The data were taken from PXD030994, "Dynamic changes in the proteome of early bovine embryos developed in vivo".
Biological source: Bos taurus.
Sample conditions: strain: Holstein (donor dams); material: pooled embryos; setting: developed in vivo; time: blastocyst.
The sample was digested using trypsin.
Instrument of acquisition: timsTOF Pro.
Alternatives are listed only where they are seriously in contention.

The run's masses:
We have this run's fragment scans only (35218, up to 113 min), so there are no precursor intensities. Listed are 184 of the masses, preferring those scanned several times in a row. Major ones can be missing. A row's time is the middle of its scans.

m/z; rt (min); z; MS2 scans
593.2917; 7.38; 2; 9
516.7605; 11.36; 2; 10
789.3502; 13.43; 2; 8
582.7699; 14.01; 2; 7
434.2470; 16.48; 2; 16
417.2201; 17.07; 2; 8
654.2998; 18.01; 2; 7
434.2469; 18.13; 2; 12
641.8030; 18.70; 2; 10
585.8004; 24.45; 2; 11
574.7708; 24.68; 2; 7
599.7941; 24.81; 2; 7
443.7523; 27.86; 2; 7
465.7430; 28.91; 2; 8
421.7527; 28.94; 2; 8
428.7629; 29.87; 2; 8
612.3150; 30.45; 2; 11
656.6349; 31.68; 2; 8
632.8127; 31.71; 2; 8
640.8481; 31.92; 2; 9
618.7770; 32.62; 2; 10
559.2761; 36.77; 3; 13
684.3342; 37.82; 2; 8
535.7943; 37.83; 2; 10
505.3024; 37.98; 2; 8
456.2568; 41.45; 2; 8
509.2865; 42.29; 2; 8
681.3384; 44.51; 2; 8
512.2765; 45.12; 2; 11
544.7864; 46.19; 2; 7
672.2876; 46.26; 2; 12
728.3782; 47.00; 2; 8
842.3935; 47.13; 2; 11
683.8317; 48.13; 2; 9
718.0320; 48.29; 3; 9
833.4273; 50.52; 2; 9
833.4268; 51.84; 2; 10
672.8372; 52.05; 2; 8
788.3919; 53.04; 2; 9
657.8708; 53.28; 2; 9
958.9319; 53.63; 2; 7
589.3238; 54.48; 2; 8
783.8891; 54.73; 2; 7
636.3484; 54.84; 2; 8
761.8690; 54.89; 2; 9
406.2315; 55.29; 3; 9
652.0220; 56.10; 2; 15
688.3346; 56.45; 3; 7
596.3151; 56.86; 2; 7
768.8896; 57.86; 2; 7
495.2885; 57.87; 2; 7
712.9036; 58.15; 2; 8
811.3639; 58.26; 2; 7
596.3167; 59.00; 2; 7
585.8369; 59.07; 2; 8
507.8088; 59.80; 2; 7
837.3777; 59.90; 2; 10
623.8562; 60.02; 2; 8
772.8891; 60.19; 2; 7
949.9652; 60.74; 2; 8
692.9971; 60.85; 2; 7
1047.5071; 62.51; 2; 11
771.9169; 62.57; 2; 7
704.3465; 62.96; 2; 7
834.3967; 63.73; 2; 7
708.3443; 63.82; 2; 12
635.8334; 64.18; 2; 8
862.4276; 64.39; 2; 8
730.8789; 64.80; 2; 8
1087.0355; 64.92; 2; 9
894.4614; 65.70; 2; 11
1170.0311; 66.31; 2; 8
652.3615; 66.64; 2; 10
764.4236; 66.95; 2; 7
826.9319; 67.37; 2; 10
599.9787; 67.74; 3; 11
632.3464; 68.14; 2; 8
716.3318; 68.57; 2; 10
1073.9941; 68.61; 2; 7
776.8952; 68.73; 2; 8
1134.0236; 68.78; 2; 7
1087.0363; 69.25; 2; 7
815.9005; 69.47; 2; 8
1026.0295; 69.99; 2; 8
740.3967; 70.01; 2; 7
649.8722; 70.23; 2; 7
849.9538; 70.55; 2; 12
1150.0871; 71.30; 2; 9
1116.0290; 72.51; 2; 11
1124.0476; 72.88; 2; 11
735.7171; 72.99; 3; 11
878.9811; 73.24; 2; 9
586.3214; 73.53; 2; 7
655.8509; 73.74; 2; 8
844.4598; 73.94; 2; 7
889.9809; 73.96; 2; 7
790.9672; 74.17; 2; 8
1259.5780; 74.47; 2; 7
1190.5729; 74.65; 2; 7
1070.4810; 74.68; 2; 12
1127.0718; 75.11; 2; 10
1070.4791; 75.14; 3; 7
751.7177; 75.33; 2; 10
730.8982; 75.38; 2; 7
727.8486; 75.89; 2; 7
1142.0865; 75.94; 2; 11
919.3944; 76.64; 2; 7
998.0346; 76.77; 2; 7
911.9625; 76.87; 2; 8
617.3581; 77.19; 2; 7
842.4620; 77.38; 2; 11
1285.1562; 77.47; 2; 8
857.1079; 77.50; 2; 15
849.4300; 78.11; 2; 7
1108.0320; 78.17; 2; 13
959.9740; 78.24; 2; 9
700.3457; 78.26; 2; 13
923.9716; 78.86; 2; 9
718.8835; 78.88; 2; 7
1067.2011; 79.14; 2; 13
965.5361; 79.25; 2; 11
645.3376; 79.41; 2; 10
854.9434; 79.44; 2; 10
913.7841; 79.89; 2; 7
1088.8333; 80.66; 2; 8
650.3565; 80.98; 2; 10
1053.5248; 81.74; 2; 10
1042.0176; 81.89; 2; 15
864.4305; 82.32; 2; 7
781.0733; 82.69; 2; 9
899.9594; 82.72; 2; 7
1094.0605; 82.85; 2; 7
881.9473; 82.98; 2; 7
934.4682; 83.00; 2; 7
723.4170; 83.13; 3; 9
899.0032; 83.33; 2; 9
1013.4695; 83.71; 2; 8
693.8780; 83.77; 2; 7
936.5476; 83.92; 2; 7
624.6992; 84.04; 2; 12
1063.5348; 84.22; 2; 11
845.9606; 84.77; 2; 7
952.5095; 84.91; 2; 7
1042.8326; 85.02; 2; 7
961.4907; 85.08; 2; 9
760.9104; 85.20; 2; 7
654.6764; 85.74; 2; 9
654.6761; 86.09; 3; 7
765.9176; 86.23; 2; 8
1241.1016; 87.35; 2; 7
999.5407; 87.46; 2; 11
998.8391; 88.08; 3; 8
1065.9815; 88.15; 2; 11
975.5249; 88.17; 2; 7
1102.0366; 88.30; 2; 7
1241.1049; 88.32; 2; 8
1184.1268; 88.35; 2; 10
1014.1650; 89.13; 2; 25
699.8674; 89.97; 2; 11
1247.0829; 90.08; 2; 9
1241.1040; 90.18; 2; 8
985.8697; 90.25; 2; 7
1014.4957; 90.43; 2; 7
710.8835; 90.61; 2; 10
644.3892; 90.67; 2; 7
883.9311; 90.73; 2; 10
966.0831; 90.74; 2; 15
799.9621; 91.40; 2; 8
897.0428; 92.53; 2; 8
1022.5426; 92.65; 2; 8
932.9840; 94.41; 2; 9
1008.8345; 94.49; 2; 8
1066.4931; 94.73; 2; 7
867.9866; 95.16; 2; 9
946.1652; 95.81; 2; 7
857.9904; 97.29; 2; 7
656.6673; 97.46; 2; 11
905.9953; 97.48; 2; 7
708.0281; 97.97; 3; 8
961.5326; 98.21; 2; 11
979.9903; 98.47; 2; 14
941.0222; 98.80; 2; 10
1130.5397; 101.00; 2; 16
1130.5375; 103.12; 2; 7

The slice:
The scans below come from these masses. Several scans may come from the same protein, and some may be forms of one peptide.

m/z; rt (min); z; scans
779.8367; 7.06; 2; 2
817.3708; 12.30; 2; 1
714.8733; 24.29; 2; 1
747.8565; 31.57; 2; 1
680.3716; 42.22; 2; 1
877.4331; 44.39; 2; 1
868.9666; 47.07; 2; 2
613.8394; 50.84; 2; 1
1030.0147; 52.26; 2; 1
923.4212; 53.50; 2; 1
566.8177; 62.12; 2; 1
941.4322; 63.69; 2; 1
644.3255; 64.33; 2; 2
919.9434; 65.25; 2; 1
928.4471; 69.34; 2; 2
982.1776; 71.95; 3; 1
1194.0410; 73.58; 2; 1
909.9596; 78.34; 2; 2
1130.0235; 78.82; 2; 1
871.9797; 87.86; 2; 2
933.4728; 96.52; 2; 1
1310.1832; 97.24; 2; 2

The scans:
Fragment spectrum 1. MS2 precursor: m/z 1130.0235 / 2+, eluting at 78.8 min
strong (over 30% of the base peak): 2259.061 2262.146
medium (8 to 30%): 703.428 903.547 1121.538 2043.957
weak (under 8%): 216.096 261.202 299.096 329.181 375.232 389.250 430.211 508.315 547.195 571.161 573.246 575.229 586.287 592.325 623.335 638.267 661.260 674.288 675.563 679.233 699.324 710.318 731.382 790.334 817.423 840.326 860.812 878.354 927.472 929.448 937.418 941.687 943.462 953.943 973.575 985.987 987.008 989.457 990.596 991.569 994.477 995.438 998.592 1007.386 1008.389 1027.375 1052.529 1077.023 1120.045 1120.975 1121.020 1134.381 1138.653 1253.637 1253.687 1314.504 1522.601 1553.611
Annotated peaks:
216.10	b2
329.18	b3
573.25	b5
674.29	b6
703.43	y6
903.55	y8
1007.39	b9
1008.39	b9 isotope
1121.02	precursor-H2O++
2043.96	y18
2259.06	precursor
Sequence: SQIEDTDSMDFSSITLTQIK
Probability: 0.90
From: Huntingtin-interacting protein 1 (HIP1, F1MWF0)

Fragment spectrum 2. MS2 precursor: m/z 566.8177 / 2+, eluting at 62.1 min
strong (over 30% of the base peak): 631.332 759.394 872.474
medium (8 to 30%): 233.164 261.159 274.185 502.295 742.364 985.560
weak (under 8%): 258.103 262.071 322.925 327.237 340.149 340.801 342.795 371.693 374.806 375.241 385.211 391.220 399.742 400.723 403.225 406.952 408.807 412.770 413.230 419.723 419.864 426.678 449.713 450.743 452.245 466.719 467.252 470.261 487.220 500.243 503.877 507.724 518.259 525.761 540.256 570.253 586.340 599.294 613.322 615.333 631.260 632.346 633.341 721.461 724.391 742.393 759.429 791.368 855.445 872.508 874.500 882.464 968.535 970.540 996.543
Annotated peaks:
233.16	a2
261.16	b2
274.19	y2
371.69	y6-NH3++
385.21	y3-H2O
403.23	y3
502.30	b4
613.32	y5-H2O
631.33	b5
742.36	y6-NH3
759.39	y6
855.45	y7-NH3
872.47	y7
968.54	y8-NH3
985.56	y8
Sequence: FLLQEVEVR
Probability: 0.99
From: Zinc finger CCCH-type containing, antiviral 1 like (ZC3HAV1L, A0A3Q1M007)

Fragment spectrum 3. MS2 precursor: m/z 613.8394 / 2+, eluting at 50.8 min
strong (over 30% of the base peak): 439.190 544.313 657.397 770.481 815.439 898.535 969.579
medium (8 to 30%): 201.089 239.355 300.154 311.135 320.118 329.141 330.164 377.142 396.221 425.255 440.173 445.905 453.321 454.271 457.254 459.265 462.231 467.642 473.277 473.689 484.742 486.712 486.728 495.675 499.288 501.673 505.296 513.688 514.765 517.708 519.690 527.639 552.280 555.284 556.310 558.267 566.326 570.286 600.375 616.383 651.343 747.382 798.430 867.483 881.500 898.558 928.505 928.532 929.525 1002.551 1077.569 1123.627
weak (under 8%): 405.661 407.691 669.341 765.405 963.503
Annotated peaks:
311.14	b3-H2O
329.14	b3
439.19	b4-H2O
440.17	b4-NH3
473.28	y4
544.31	y5
552.28	b5-H2O
570.29	b5
657.40	y6
770.48	y7
881.50	y8-NH3
898.56	y8
963.50	b9-H2O
969.58	y9
Sequence: EQAQLLANLAR
Probability: 0.99
From: COMTD1 protein (COMTD1, A4IFU3)

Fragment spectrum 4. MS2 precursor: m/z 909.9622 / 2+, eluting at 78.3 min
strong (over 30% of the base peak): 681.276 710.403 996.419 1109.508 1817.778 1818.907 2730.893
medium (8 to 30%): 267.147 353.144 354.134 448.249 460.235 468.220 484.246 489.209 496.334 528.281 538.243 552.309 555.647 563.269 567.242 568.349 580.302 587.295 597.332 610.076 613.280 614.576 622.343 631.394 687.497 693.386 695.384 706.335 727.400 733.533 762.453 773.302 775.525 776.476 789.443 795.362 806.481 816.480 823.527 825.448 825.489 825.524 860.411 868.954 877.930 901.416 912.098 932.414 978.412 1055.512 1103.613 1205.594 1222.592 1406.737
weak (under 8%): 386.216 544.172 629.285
Annotated peaks:
267.15	b3-H2O
484.25	b5
580.30	b6-NH3
597.33	b6
681.28	y6
693.39	b7-NH3
710.40	b7
806.48	b8-NH3
978.41	y9-H2O
996.42	y9
1109.51	y10
1205.59	y11-NH3
1222.59	y11
1406.74	y13
1818.91	precursor
Sequence: NGLQALLISDLSNM(ox)EGK
Probability: 0.90
From: Nardilysin (NRDC, A0A3Q1LY70)

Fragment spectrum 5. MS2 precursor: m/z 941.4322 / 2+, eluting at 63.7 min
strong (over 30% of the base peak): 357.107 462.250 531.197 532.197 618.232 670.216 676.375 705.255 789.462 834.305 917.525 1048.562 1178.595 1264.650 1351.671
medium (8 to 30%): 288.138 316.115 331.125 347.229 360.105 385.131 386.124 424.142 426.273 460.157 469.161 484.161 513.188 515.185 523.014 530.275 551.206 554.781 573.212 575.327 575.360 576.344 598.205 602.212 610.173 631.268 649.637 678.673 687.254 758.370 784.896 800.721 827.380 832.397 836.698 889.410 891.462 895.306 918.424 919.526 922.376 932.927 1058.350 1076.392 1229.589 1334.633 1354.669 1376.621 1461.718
Annotated peaks:
316.12	b3
331.13	internal DSQ
347.23	y3
385.13	b4-H2O
462.25	y4
513.19	b5-H2O
531.20	b5
575.33	y5
618.23	b6
676.38	y6
687.25	b7-H2O
705.26	b7
789.46	y7
832.40	y15-H2O++
834.31	b8
917.53	y8
932.93	precursor-NH3++
1048.56	y9
1076.39	b10-NH3
1264.65	y11
1334.63	y12-NH3
1351.67	y12
1461.72	y13-H2O
Sequence: AEDSQSSEMQLTIDSLK
Probability: 0.99
From: Family with sequence similarity 169 member A (FAM169A, A0A3Q1LX85)

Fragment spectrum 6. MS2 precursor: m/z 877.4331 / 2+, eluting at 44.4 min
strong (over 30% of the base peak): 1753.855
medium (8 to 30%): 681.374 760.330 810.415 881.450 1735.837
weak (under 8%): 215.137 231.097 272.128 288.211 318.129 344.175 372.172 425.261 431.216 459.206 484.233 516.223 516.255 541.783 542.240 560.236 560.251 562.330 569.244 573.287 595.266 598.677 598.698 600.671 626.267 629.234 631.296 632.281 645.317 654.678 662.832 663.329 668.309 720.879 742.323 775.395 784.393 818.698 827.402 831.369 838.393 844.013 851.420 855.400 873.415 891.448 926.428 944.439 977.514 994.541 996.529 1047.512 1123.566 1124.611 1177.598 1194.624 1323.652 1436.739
Annotated peaks:
318.13	b3
372.17	internal ELE
425.26	y3
431.22	b4
459.21	internal SELE
542.24	b5-H2O
560.25	b5
631.30	b6
681.37	y5
742.32	b7-H2O
760.33	b7
810.42	y6
855.40	b8-H2O
873.42	b8
881.45	y7
926.43	b9-H2O
944.44	b9
977.51	y8-NH3
994.54	y8
1123.57	y9
1177.60	y10-NH3
1194.62	y10
1323.65	y11
1436.74	y12
1753.86	precursor
Sequence: TSELEAELAEQQHLR
Probability: 0.99
From: Huntingtin-interacting protein 1 (HIP1, F1MWF0)

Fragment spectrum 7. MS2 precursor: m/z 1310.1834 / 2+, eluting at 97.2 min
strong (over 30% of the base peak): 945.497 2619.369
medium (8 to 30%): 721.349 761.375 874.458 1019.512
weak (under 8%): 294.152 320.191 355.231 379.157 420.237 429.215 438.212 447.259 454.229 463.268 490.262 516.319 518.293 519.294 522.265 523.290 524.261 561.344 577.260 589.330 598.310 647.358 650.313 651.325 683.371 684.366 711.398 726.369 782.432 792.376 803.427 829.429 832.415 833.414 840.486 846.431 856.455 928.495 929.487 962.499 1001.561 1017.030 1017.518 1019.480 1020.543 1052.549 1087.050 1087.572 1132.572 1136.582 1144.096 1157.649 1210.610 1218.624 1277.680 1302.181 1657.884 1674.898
Annotated peaks:
294.15	y2
320.19	a3
447.26	b4
518.29	b5
522.27	y4
589.33	b6
650.31	y5
721.35	y6
761.38	b8
792.38	y7
829.43	y16-NH3++
856.46	b9-H2O
874.46	b9
945.50	b10
962.50	y9
1019.51	y10
1087.05	y22++
1136.58	y23++
1657.88	b17
1674.90	y16
2619.37	precursor
Sequence: LAYVAAGDLAPINAFIGGLAAQEVM(ox)K
Probability: 0.99
From: Ubiquitin-like modifier-activating enzyme 1 (UBA1, A3KMV5)

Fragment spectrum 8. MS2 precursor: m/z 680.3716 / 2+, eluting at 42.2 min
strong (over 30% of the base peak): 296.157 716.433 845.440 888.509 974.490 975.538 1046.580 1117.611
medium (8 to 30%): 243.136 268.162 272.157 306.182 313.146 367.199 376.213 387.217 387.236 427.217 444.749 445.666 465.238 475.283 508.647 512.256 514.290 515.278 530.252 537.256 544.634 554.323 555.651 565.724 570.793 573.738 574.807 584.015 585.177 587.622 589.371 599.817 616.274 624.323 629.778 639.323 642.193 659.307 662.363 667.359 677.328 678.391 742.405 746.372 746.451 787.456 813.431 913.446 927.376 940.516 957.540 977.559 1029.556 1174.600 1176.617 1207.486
Annotated peaks:
243.14	b2
296.16	b3-H2O
367.20	b4-H2O
376.21	y4
444.75	y9++
475.28	y5
515.28	y11-NH3++
716.43	y7
787.46	y8
888.51	y9
957.54	y10-H2O
975.54	y10
1029.56	y11-NH3
1046.58	y11
1117.61	y12
Sequence: EIAASTAQLVAASK
Probability: 0.99
From: Huntingtin-interacting protein 1 (HIP1, F1MWF0)

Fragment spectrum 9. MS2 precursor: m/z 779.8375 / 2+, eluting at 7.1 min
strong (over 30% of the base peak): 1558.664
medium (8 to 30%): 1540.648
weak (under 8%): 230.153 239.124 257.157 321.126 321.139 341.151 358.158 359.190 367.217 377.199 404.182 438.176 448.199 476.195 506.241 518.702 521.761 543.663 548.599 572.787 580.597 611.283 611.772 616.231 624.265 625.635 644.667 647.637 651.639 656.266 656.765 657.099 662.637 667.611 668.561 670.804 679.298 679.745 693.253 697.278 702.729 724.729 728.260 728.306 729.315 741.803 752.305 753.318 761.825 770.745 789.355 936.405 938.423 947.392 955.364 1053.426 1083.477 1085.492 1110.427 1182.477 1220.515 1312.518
Annotated peaks:
321.13	b3-H2O
359.19	y3-H2O
377.20	y3
404.18	y7++
448.20	a4
476.20	b4
506.24	y4
518.70	b9-NH3++
656.27	b11++
656.77	b11++ isotope
679.30	y11++
752.31	b6
789.36	y7-H2O
936.41	y8
1053.43	b9
1083.48	y9
1182.48	b10
1558.66	precursor
Sequence: SNHHFESDVEETK
Probability: 0.99
From: Gamma-glutamyl hydrolase (GGH, A7YWG4)

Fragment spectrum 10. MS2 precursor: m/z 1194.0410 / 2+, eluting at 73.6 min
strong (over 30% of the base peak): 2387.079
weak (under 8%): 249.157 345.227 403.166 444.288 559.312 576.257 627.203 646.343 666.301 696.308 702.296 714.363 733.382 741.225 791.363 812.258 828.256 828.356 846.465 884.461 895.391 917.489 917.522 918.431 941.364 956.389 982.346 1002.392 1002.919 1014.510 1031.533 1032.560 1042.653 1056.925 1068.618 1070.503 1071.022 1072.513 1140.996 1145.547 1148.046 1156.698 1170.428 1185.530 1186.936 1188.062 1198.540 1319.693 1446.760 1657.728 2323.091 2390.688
Annotated peaks:
345.23	y3
444.29	y4
559.31	y5
627.20	b5
646.34	y6
733.38	y7
741.23	b7
828.26	b8
846.47	y8
917.49	y9
941.36	b9
1014.51	y10-NH3
1031.53	y10
1170.43	b11
1185.53	precursor-NH3++
1446.76	y14
2387.08	precursor
Sequence: TM(ox)M(ox)AC(cam)GGSIQTSVNALSSDVLGR
Probability: 0.90
From: T-complex protein 1 subunit eta (CCT7, Q2NKZ1)

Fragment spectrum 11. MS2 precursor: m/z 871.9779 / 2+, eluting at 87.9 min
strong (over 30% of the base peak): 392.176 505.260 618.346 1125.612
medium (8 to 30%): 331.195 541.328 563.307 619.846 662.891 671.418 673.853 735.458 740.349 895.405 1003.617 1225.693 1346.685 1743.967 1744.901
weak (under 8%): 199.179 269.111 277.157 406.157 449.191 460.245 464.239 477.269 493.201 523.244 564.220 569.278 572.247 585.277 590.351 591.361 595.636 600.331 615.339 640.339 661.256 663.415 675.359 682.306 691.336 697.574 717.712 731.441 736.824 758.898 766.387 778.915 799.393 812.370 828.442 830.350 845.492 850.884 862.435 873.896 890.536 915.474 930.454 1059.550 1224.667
Annotated peaks:
331.20	y3
392.18	b3
477.27	a4
505.26	b4
541.33	y5
563.31	y11++
590.35	a5
600.33	b5-H2O
618.35	b5
619.85	y12++
828.44	y8
915.47	y9
1125.61	y11
Sequence: DLYLIPLSATDPIPSK
Probability: 0.90
From: Death-inducer obliterator 1 (DIDO1, E1BCR2)

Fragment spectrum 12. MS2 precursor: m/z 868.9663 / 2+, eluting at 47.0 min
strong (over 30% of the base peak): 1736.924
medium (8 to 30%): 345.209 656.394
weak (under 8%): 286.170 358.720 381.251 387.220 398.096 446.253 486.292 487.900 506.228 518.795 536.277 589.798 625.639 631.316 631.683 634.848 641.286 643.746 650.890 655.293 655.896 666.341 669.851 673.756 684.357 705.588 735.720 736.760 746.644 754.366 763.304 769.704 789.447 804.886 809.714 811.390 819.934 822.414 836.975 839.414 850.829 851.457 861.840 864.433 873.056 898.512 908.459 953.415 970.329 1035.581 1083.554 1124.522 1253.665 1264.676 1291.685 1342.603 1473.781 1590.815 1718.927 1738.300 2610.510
Annotated peaks:
286.17	b3
345.21	y3
381.25	b4-H2O
387.22	internal VSIS
446.25	y4
486.29	b5
589.80	b11++
656.39	y6
669.85	y12++
684.36	b7-H2O
839.41	b8
898.51	y8
1035.58	y9
1291.69	b12
1590.82	b15
1736.92	precursor
Sequence: VVSISSEHLEPITPTK
Probability: 0.99
From: Transcription elongation factor SPT5 (SUPT5H, A0A3Q1MQ76)

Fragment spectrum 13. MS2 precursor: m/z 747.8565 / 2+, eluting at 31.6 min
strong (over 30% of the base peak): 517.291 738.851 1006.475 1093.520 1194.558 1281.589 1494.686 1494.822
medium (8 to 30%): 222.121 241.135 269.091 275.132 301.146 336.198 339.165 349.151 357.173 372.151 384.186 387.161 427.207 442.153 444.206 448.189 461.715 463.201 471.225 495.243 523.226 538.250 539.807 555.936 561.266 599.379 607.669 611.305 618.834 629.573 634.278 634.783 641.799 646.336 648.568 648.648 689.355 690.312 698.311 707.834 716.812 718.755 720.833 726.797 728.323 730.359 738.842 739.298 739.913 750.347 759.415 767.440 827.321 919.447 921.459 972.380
Annotated peaks:
301.15	b3
384.19	b4-H2O
471.23	b5-H2O
517.29	y4
538.25	y9-H2O++
646.34	y5
698.31	y12++
738.85	precursor-H2O++
759.42	y6
919.45	y7
1006.48	y8
1093.52	y9
1194.56	y10
1281.59	y11
1494.69	precursor
Sequence: VNSTSSC(cam)IEQLEK
Probability: 0.99
From: Huntingtin-interacting protein 1 (HIP1, F1MWF0)

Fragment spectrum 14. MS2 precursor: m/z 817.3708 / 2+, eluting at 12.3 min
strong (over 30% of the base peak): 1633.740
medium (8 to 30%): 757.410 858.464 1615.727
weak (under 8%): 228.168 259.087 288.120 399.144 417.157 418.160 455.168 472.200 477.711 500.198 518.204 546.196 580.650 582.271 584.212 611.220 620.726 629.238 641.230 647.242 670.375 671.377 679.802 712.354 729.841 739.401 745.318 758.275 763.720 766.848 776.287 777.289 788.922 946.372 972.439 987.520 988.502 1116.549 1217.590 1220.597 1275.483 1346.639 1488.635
Annotated peaks:
228.17	y2-H2O
288.12	b3
399.14	b4-H2O
417.16	b4
500.20	b5-H2O
518.20	b5
629.24	b6-H2O
647.24	b6
670.38	y6
729.84	y13-NH3++
739.40	y7-H2O
757.41	y7
758.28	b7-H2O
766.85	y14++
776.29	b7
777.29	b7 isotope
858.46	y8
946.37	b9-H2O
987.52	y9
1116.55	y10
1217.59	y11
1275.48	b12
1346.64	y12
1633.74	precursor
Sequence: TGEETEETSSSHLVK
Probability: 0.99
From: Craniofacial development protein 1 (CFDP1, Q8HXY9)

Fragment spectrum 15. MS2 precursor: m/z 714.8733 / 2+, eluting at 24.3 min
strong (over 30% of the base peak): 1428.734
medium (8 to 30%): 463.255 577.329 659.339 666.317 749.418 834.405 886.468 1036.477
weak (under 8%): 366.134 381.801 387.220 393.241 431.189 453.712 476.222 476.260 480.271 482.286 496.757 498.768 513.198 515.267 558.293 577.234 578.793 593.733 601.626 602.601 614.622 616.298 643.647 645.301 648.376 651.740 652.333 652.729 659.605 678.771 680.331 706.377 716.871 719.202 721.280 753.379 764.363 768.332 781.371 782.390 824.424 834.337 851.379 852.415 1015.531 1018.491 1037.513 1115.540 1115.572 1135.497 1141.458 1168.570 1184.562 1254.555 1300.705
Annotated peaks:
393.24	y3
463.26	y4-NH3
480.27	y4
498.77	y9-H2O++
558.29	y10++
577.33	y5
648.38	y6
652.33	a6
680.33	b6
749.42	y7
753.38	a7
764.36	b7-NH3
781.37	b7
824.42	a8
834.41	b8-H2O
852.42	b8
886.47	y8
1018.49	b10-H2O
1036.48	b10
1115.57	y10
1428.73	precursor
Sequence: LAETQHTAPSFVK
Probability: 0.90
From: ATP-dependent zinc metalloprotease YME1L1 (YME1L1, A0AAA9TTJ9)

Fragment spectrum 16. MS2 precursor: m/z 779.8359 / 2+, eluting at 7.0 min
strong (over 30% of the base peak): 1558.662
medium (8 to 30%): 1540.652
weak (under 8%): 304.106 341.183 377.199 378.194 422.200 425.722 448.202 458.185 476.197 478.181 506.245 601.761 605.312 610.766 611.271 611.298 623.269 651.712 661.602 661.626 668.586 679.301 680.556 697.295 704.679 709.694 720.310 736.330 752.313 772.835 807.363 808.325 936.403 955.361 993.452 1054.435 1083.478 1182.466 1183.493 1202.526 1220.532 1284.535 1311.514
The same precursor as scan 9 and at about the same time. The peaks in common include scan 9's b4, b6, b10, y3, y4, y8, y9 and y11++.
Annotated peaks:
377.20	y3
448.20	a4
458.19	b4-H2O
476.20	b4
506.25	y4
601.76	y10-H2O++
605.31	y5
610.77	y10++
623.27	b5
679.30	y11++
736.33	y12++
752.31	b6
807.36	y7
936.40	y8
1083.48	y9
1182.47	b10
1202.53	y10-H2O
1220.53	y10
1311.51	b11
1558.66	precursor
Sequence: SNHHFESDVEETK
Probability: 0.99
From: Gamma-glutamyl hydrolase (GGH, A7YWG4)

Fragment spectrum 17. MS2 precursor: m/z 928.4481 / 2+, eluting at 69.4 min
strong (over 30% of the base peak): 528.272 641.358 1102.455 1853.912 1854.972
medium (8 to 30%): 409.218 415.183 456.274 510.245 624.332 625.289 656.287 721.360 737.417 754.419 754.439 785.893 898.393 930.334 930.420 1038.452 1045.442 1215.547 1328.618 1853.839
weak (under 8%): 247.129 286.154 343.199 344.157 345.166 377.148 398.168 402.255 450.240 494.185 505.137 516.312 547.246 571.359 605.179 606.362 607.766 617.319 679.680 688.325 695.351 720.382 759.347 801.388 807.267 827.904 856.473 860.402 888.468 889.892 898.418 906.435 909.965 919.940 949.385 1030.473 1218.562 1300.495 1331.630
Annotated peaks:
344.16	internal NTQ
398.17	b4-NH3
409.22	y3
415.18	b4
528.27	b5
624.33	b6-NH3
625.29	y5
641.36	b6
721.36	y12++
737.42	b7-NH3
754.44	b7
898.42	y7
919.94	precursor-NH3++
1045.44	y8
1102.46	y9
1215.55	y10
1328.62	y11
Sequence: ANTQLLLGM(ox)C(cam)LDTYAR
Probability: 0.99
From: Tetratricopeptide repeat domain 19 (TTC19, A0AAA9SNM2)

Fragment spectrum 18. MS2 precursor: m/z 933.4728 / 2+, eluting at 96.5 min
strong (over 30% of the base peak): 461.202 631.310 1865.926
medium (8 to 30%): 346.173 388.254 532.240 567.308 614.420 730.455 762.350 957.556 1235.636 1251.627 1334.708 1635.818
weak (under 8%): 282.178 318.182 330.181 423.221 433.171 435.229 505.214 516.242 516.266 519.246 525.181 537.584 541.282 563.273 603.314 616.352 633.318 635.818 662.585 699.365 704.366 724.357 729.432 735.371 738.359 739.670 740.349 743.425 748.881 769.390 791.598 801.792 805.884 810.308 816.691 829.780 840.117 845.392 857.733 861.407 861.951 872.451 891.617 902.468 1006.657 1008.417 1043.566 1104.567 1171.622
Annotated peaks:
282.18	b3-CH4SO
318.18	a3
388.25	y3
461.20	b4
532.24	b5
567.31	b6-CH4SO
603.31	a6
614.42	y5
631.31	b6
762.35	b7
957.56	y8
1235.64	y10
1334.71	y11
1865.93	precursor
Sequence: M(ox)VVDAVMM(ox)LDDLLQLK
Probability: 0.95
From: T-complex protein 1 subunit eta (CCT7, Q2NKZ1)

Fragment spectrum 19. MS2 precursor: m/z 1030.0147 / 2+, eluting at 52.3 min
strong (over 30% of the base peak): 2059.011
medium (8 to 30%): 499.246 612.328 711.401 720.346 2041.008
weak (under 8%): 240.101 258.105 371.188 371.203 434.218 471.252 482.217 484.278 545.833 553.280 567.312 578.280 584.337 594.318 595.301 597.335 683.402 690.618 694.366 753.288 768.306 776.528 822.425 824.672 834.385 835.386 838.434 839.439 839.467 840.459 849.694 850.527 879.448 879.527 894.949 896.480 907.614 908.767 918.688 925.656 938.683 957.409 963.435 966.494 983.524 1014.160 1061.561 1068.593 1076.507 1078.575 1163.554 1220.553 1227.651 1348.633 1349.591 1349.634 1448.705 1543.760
Annotated peaks:
240.10	b2-H2O
258.11	b2
371.19	b3
434.22	y4
471.25	a4
482.22	y9++
499.25	b4
584.34	a5
594.32	b5-H2O
595.30	b5-NH3
612.33	b5
683.40	a6
694.37	b6-NH3
711.40	b6
720.35	y7
822.43	b7-NH3
834.39	y8
839.47	b7
879.45	b8-NH3
896.48	b8
963.44	y9
966.49	b9-NH3
983.52	b9
1076.51	y10
1078.58	b10-H2O
1163.55	y11
1220.55	y12
1348.63	y13
1349.63	y13 isotope
1543.76	y15-NH3
2059.01	precursor
Sequence: QELQIVQGSLENSAQSEAK
Probability: 0.99
From: Huntingtin-interacting protein 1 (HIP1, F1MWF0)

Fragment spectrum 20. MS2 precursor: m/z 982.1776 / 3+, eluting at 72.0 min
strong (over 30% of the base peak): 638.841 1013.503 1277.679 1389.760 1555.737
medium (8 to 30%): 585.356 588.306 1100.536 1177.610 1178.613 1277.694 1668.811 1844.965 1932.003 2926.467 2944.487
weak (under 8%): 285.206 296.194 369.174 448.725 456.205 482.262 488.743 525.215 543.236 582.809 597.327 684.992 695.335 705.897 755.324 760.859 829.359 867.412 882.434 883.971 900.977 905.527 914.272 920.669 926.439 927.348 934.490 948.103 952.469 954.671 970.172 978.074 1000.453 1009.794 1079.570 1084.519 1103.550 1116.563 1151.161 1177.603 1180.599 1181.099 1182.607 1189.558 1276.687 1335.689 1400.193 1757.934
Annotated peaks:
296.19	internal PVV
369.17	internal PAEA
456.21	internal PAEAS
543.24	internal PAEASS
585.36	y5
638.84	b13++
882.43	b9
1013.50	y9
1100.54	y10
1116.56	y22-NH3++
1177.61	b12
1178.61	b12 isotope
1180.60	b24++
1181.10	b24++ isotope
1276.69	b13
1389.76	b14
1555.74	y15
1668.81	y16
1757.93	b18
1844.97	b19
1932.00	b20
2944.49	precursor
Sequence: ASALSEHVSPVVVIPAEASSPDSEPVLEK
Probability: 0.90
From: Huntingtin-interacting protein 1 (HIP1, F1MWF0)

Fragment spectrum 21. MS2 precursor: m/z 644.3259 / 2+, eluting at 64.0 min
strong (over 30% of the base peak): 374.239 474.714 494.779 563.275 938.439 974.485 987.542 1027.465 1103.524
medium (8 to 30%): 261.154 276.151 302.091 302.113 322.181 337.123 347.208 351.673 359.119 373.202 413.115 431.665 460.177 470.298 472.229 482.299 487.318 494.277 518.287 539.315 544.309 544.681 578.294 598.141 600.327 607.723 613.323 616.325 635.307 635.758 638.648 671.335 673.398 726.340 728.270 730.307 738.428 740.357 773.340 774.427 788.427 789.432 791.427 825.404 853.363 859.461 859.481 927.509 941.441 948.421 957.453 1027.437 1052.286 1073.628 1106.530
Annotated peaks:
261.15	y2
374.24	y3
470.30	y4-NH3
487.32	y4
673.40	y5
788.43	y6
859.46	y7
957.45	y8-NH3
974.49	y8
1103.52	y9
Sequence: AIEDADWILNK
Probability: 0.99
From: LYR motif-containing protein 9 (LYRM9, A5D7J1)

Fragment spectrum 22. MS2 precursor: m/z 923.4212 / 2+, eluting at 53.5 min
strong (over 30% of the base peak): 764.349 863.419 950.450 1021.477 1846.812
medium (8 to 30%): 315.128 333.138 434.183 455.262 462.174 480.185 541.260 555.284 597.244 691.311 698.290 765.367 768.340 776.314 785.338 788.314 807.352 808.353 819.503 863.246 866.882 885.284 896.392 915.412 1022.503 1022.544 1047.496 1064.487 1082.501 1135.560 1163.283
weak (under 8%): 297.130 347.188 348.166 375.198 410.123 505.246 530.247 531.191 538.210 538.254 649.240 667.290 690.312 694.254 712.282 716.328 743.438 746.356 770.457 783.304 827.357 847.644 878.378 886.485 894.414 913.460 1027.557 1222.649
Annotated peaks:
315.13	b4-H2O
333.14	b4
375.20	y3
434.18	a5
462.17	b5
538.25	y4
667.29	y5
694.25	b7-H2O
712.28	b7
746.36	y6-H2O
764.35	y6
807.35	b8-H2O
863.42	y7
878.38	b9-H2O
896.39	b9
950.45	y8
1021.48	y9
1064.49	b11-H2O
1082.50	b11
Sequence: STSGEYSLASVPEYEAR
Probability: 0.99
From: Family with sequence similarity 169 member A (FAM169A, A0A3Q1LX85)

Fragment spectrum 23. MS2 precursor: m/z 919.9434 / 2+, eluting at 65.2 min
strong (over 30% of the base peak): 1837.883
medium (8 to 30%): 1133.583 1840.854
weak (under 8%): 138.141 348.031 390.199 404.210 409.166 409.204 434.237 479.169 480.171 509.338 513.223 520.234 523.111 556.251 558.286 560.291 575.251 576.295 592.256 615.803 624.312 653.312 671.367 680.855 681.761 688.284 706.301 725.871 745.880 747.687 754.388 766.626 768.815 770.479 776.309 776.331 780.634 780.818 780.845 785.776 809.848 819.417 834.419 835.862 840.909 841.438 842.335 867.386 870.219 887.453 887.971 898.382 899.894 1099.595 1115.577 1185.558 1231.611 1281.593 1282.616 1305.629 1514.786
Annotated peaks:
390.20	y3
479.17	b4
558.29	y5
592.26	b5
615.80	y11-NH3++
624.31	y11++
671.37	y6
680.86	y12++
688.28	b6-H2O
706.30	b6
1115.58	y10-H2O
1133.58	y10
1281.59	b11
Sequence: SDFELNPDLHLPAENK
Probability: 0.90
From: Nardilysin (NRDC, A0A3Q1LY70)

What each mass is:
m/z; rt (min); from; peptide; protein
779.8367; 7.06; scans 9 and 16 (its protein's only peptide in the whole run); SNHHFESDVEETK; GGH (rests on one peptide)
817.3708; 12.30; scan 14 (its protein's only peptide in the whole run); TGEETEETSSSHLVK; CFDP1 (rests on one peptide)
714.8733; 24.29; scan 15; LAETQHTAPSFVK; YME1L1
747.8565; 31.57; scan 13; VNSTSSC(cam)IEQLEK; HIP1
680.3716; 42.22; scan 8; EIAASTAQLVAASK; HIP1
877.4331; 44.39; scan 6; TSELEAELAEQQHLR; HIP1
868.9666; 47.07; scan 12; VVSISSEHLEPITPTK; SUPT5H
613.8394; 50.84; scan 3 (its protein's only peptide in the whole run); EQAQLLANLAR; COMTD1 (rests on one peptide)
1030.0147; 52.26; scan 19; QELQIVQGSLENSAQSEAK; HIP1
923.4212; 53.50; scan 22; STSGEYSLASVPEYEAR; FAM169A
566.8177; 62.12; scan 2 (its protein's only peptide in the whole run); FLLQEVEVR; ZC3HAV1L (rests on one peptide)
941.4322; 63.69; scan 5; AEDSQSSEMQLTIDSLK; FAM169A
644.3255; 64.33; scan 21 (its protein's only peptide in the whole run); AIEDADWILNK; LYRM9 (rests on one peptide)
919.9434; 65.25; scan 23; SDFELNPDLHLPAENK; NRDC
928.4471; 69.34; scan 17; ANTQLLLGM(ox)C(cam)LDTYAR; TTC19
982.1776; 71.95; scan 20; ASALSEHVSPVVVIPAEASSPDSEPVLEK; HIP1
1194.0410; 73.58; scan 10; TM(ox)M(ox)AC(cam)GGSIQTSVNALSSDVLGR; CCT7
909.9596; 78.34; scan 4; NGLQALLISDLSNM(ox)EGK; NRDC
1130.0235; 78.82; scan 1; SQIEDTDSMDFSSITLTQIK; HIP1
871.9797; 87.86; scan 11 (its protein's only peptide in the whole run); DLYLIPLSATDPIPSK; DIDO1 (rests on one peptide)
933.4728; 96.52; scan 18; M(ox)VVDAVMM(ox)LDDLLQLK; CCT7
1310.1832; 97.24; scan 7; LAYVAAGDLAPINAFIGGLAAQEVM(ox)K; UBA1

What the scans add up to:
- Scans 1, 6, 8, 13, 19 and 20: 6 peptides of Huntingtin-interacting protein 1 (HIP1, F1MWF0). These scans cover residues 301-329, 410-424, 548-566, 662-674, 910-923 and 959-978 of its 1038 residues.
- Scans 4 and 23: 2 peptides of Nardilysin (NRDC, A0A3Q1LY70). These scans cover residues 120-136 and 726-741 of its 1231 residues.
- Scans 5 and 22: 2 peptides of Family with sequence similarity 169 member A (FAM169A, A0A3Q1LX85). These scans cover residues 291-324 of its 685 residues.
- Scans 10 and 18: 2 peptides of T-complex protein 1 subunit eta (CCT7, Q2NKZ1). These scans cover residues 178-193 and 322-344 of its 543 residues.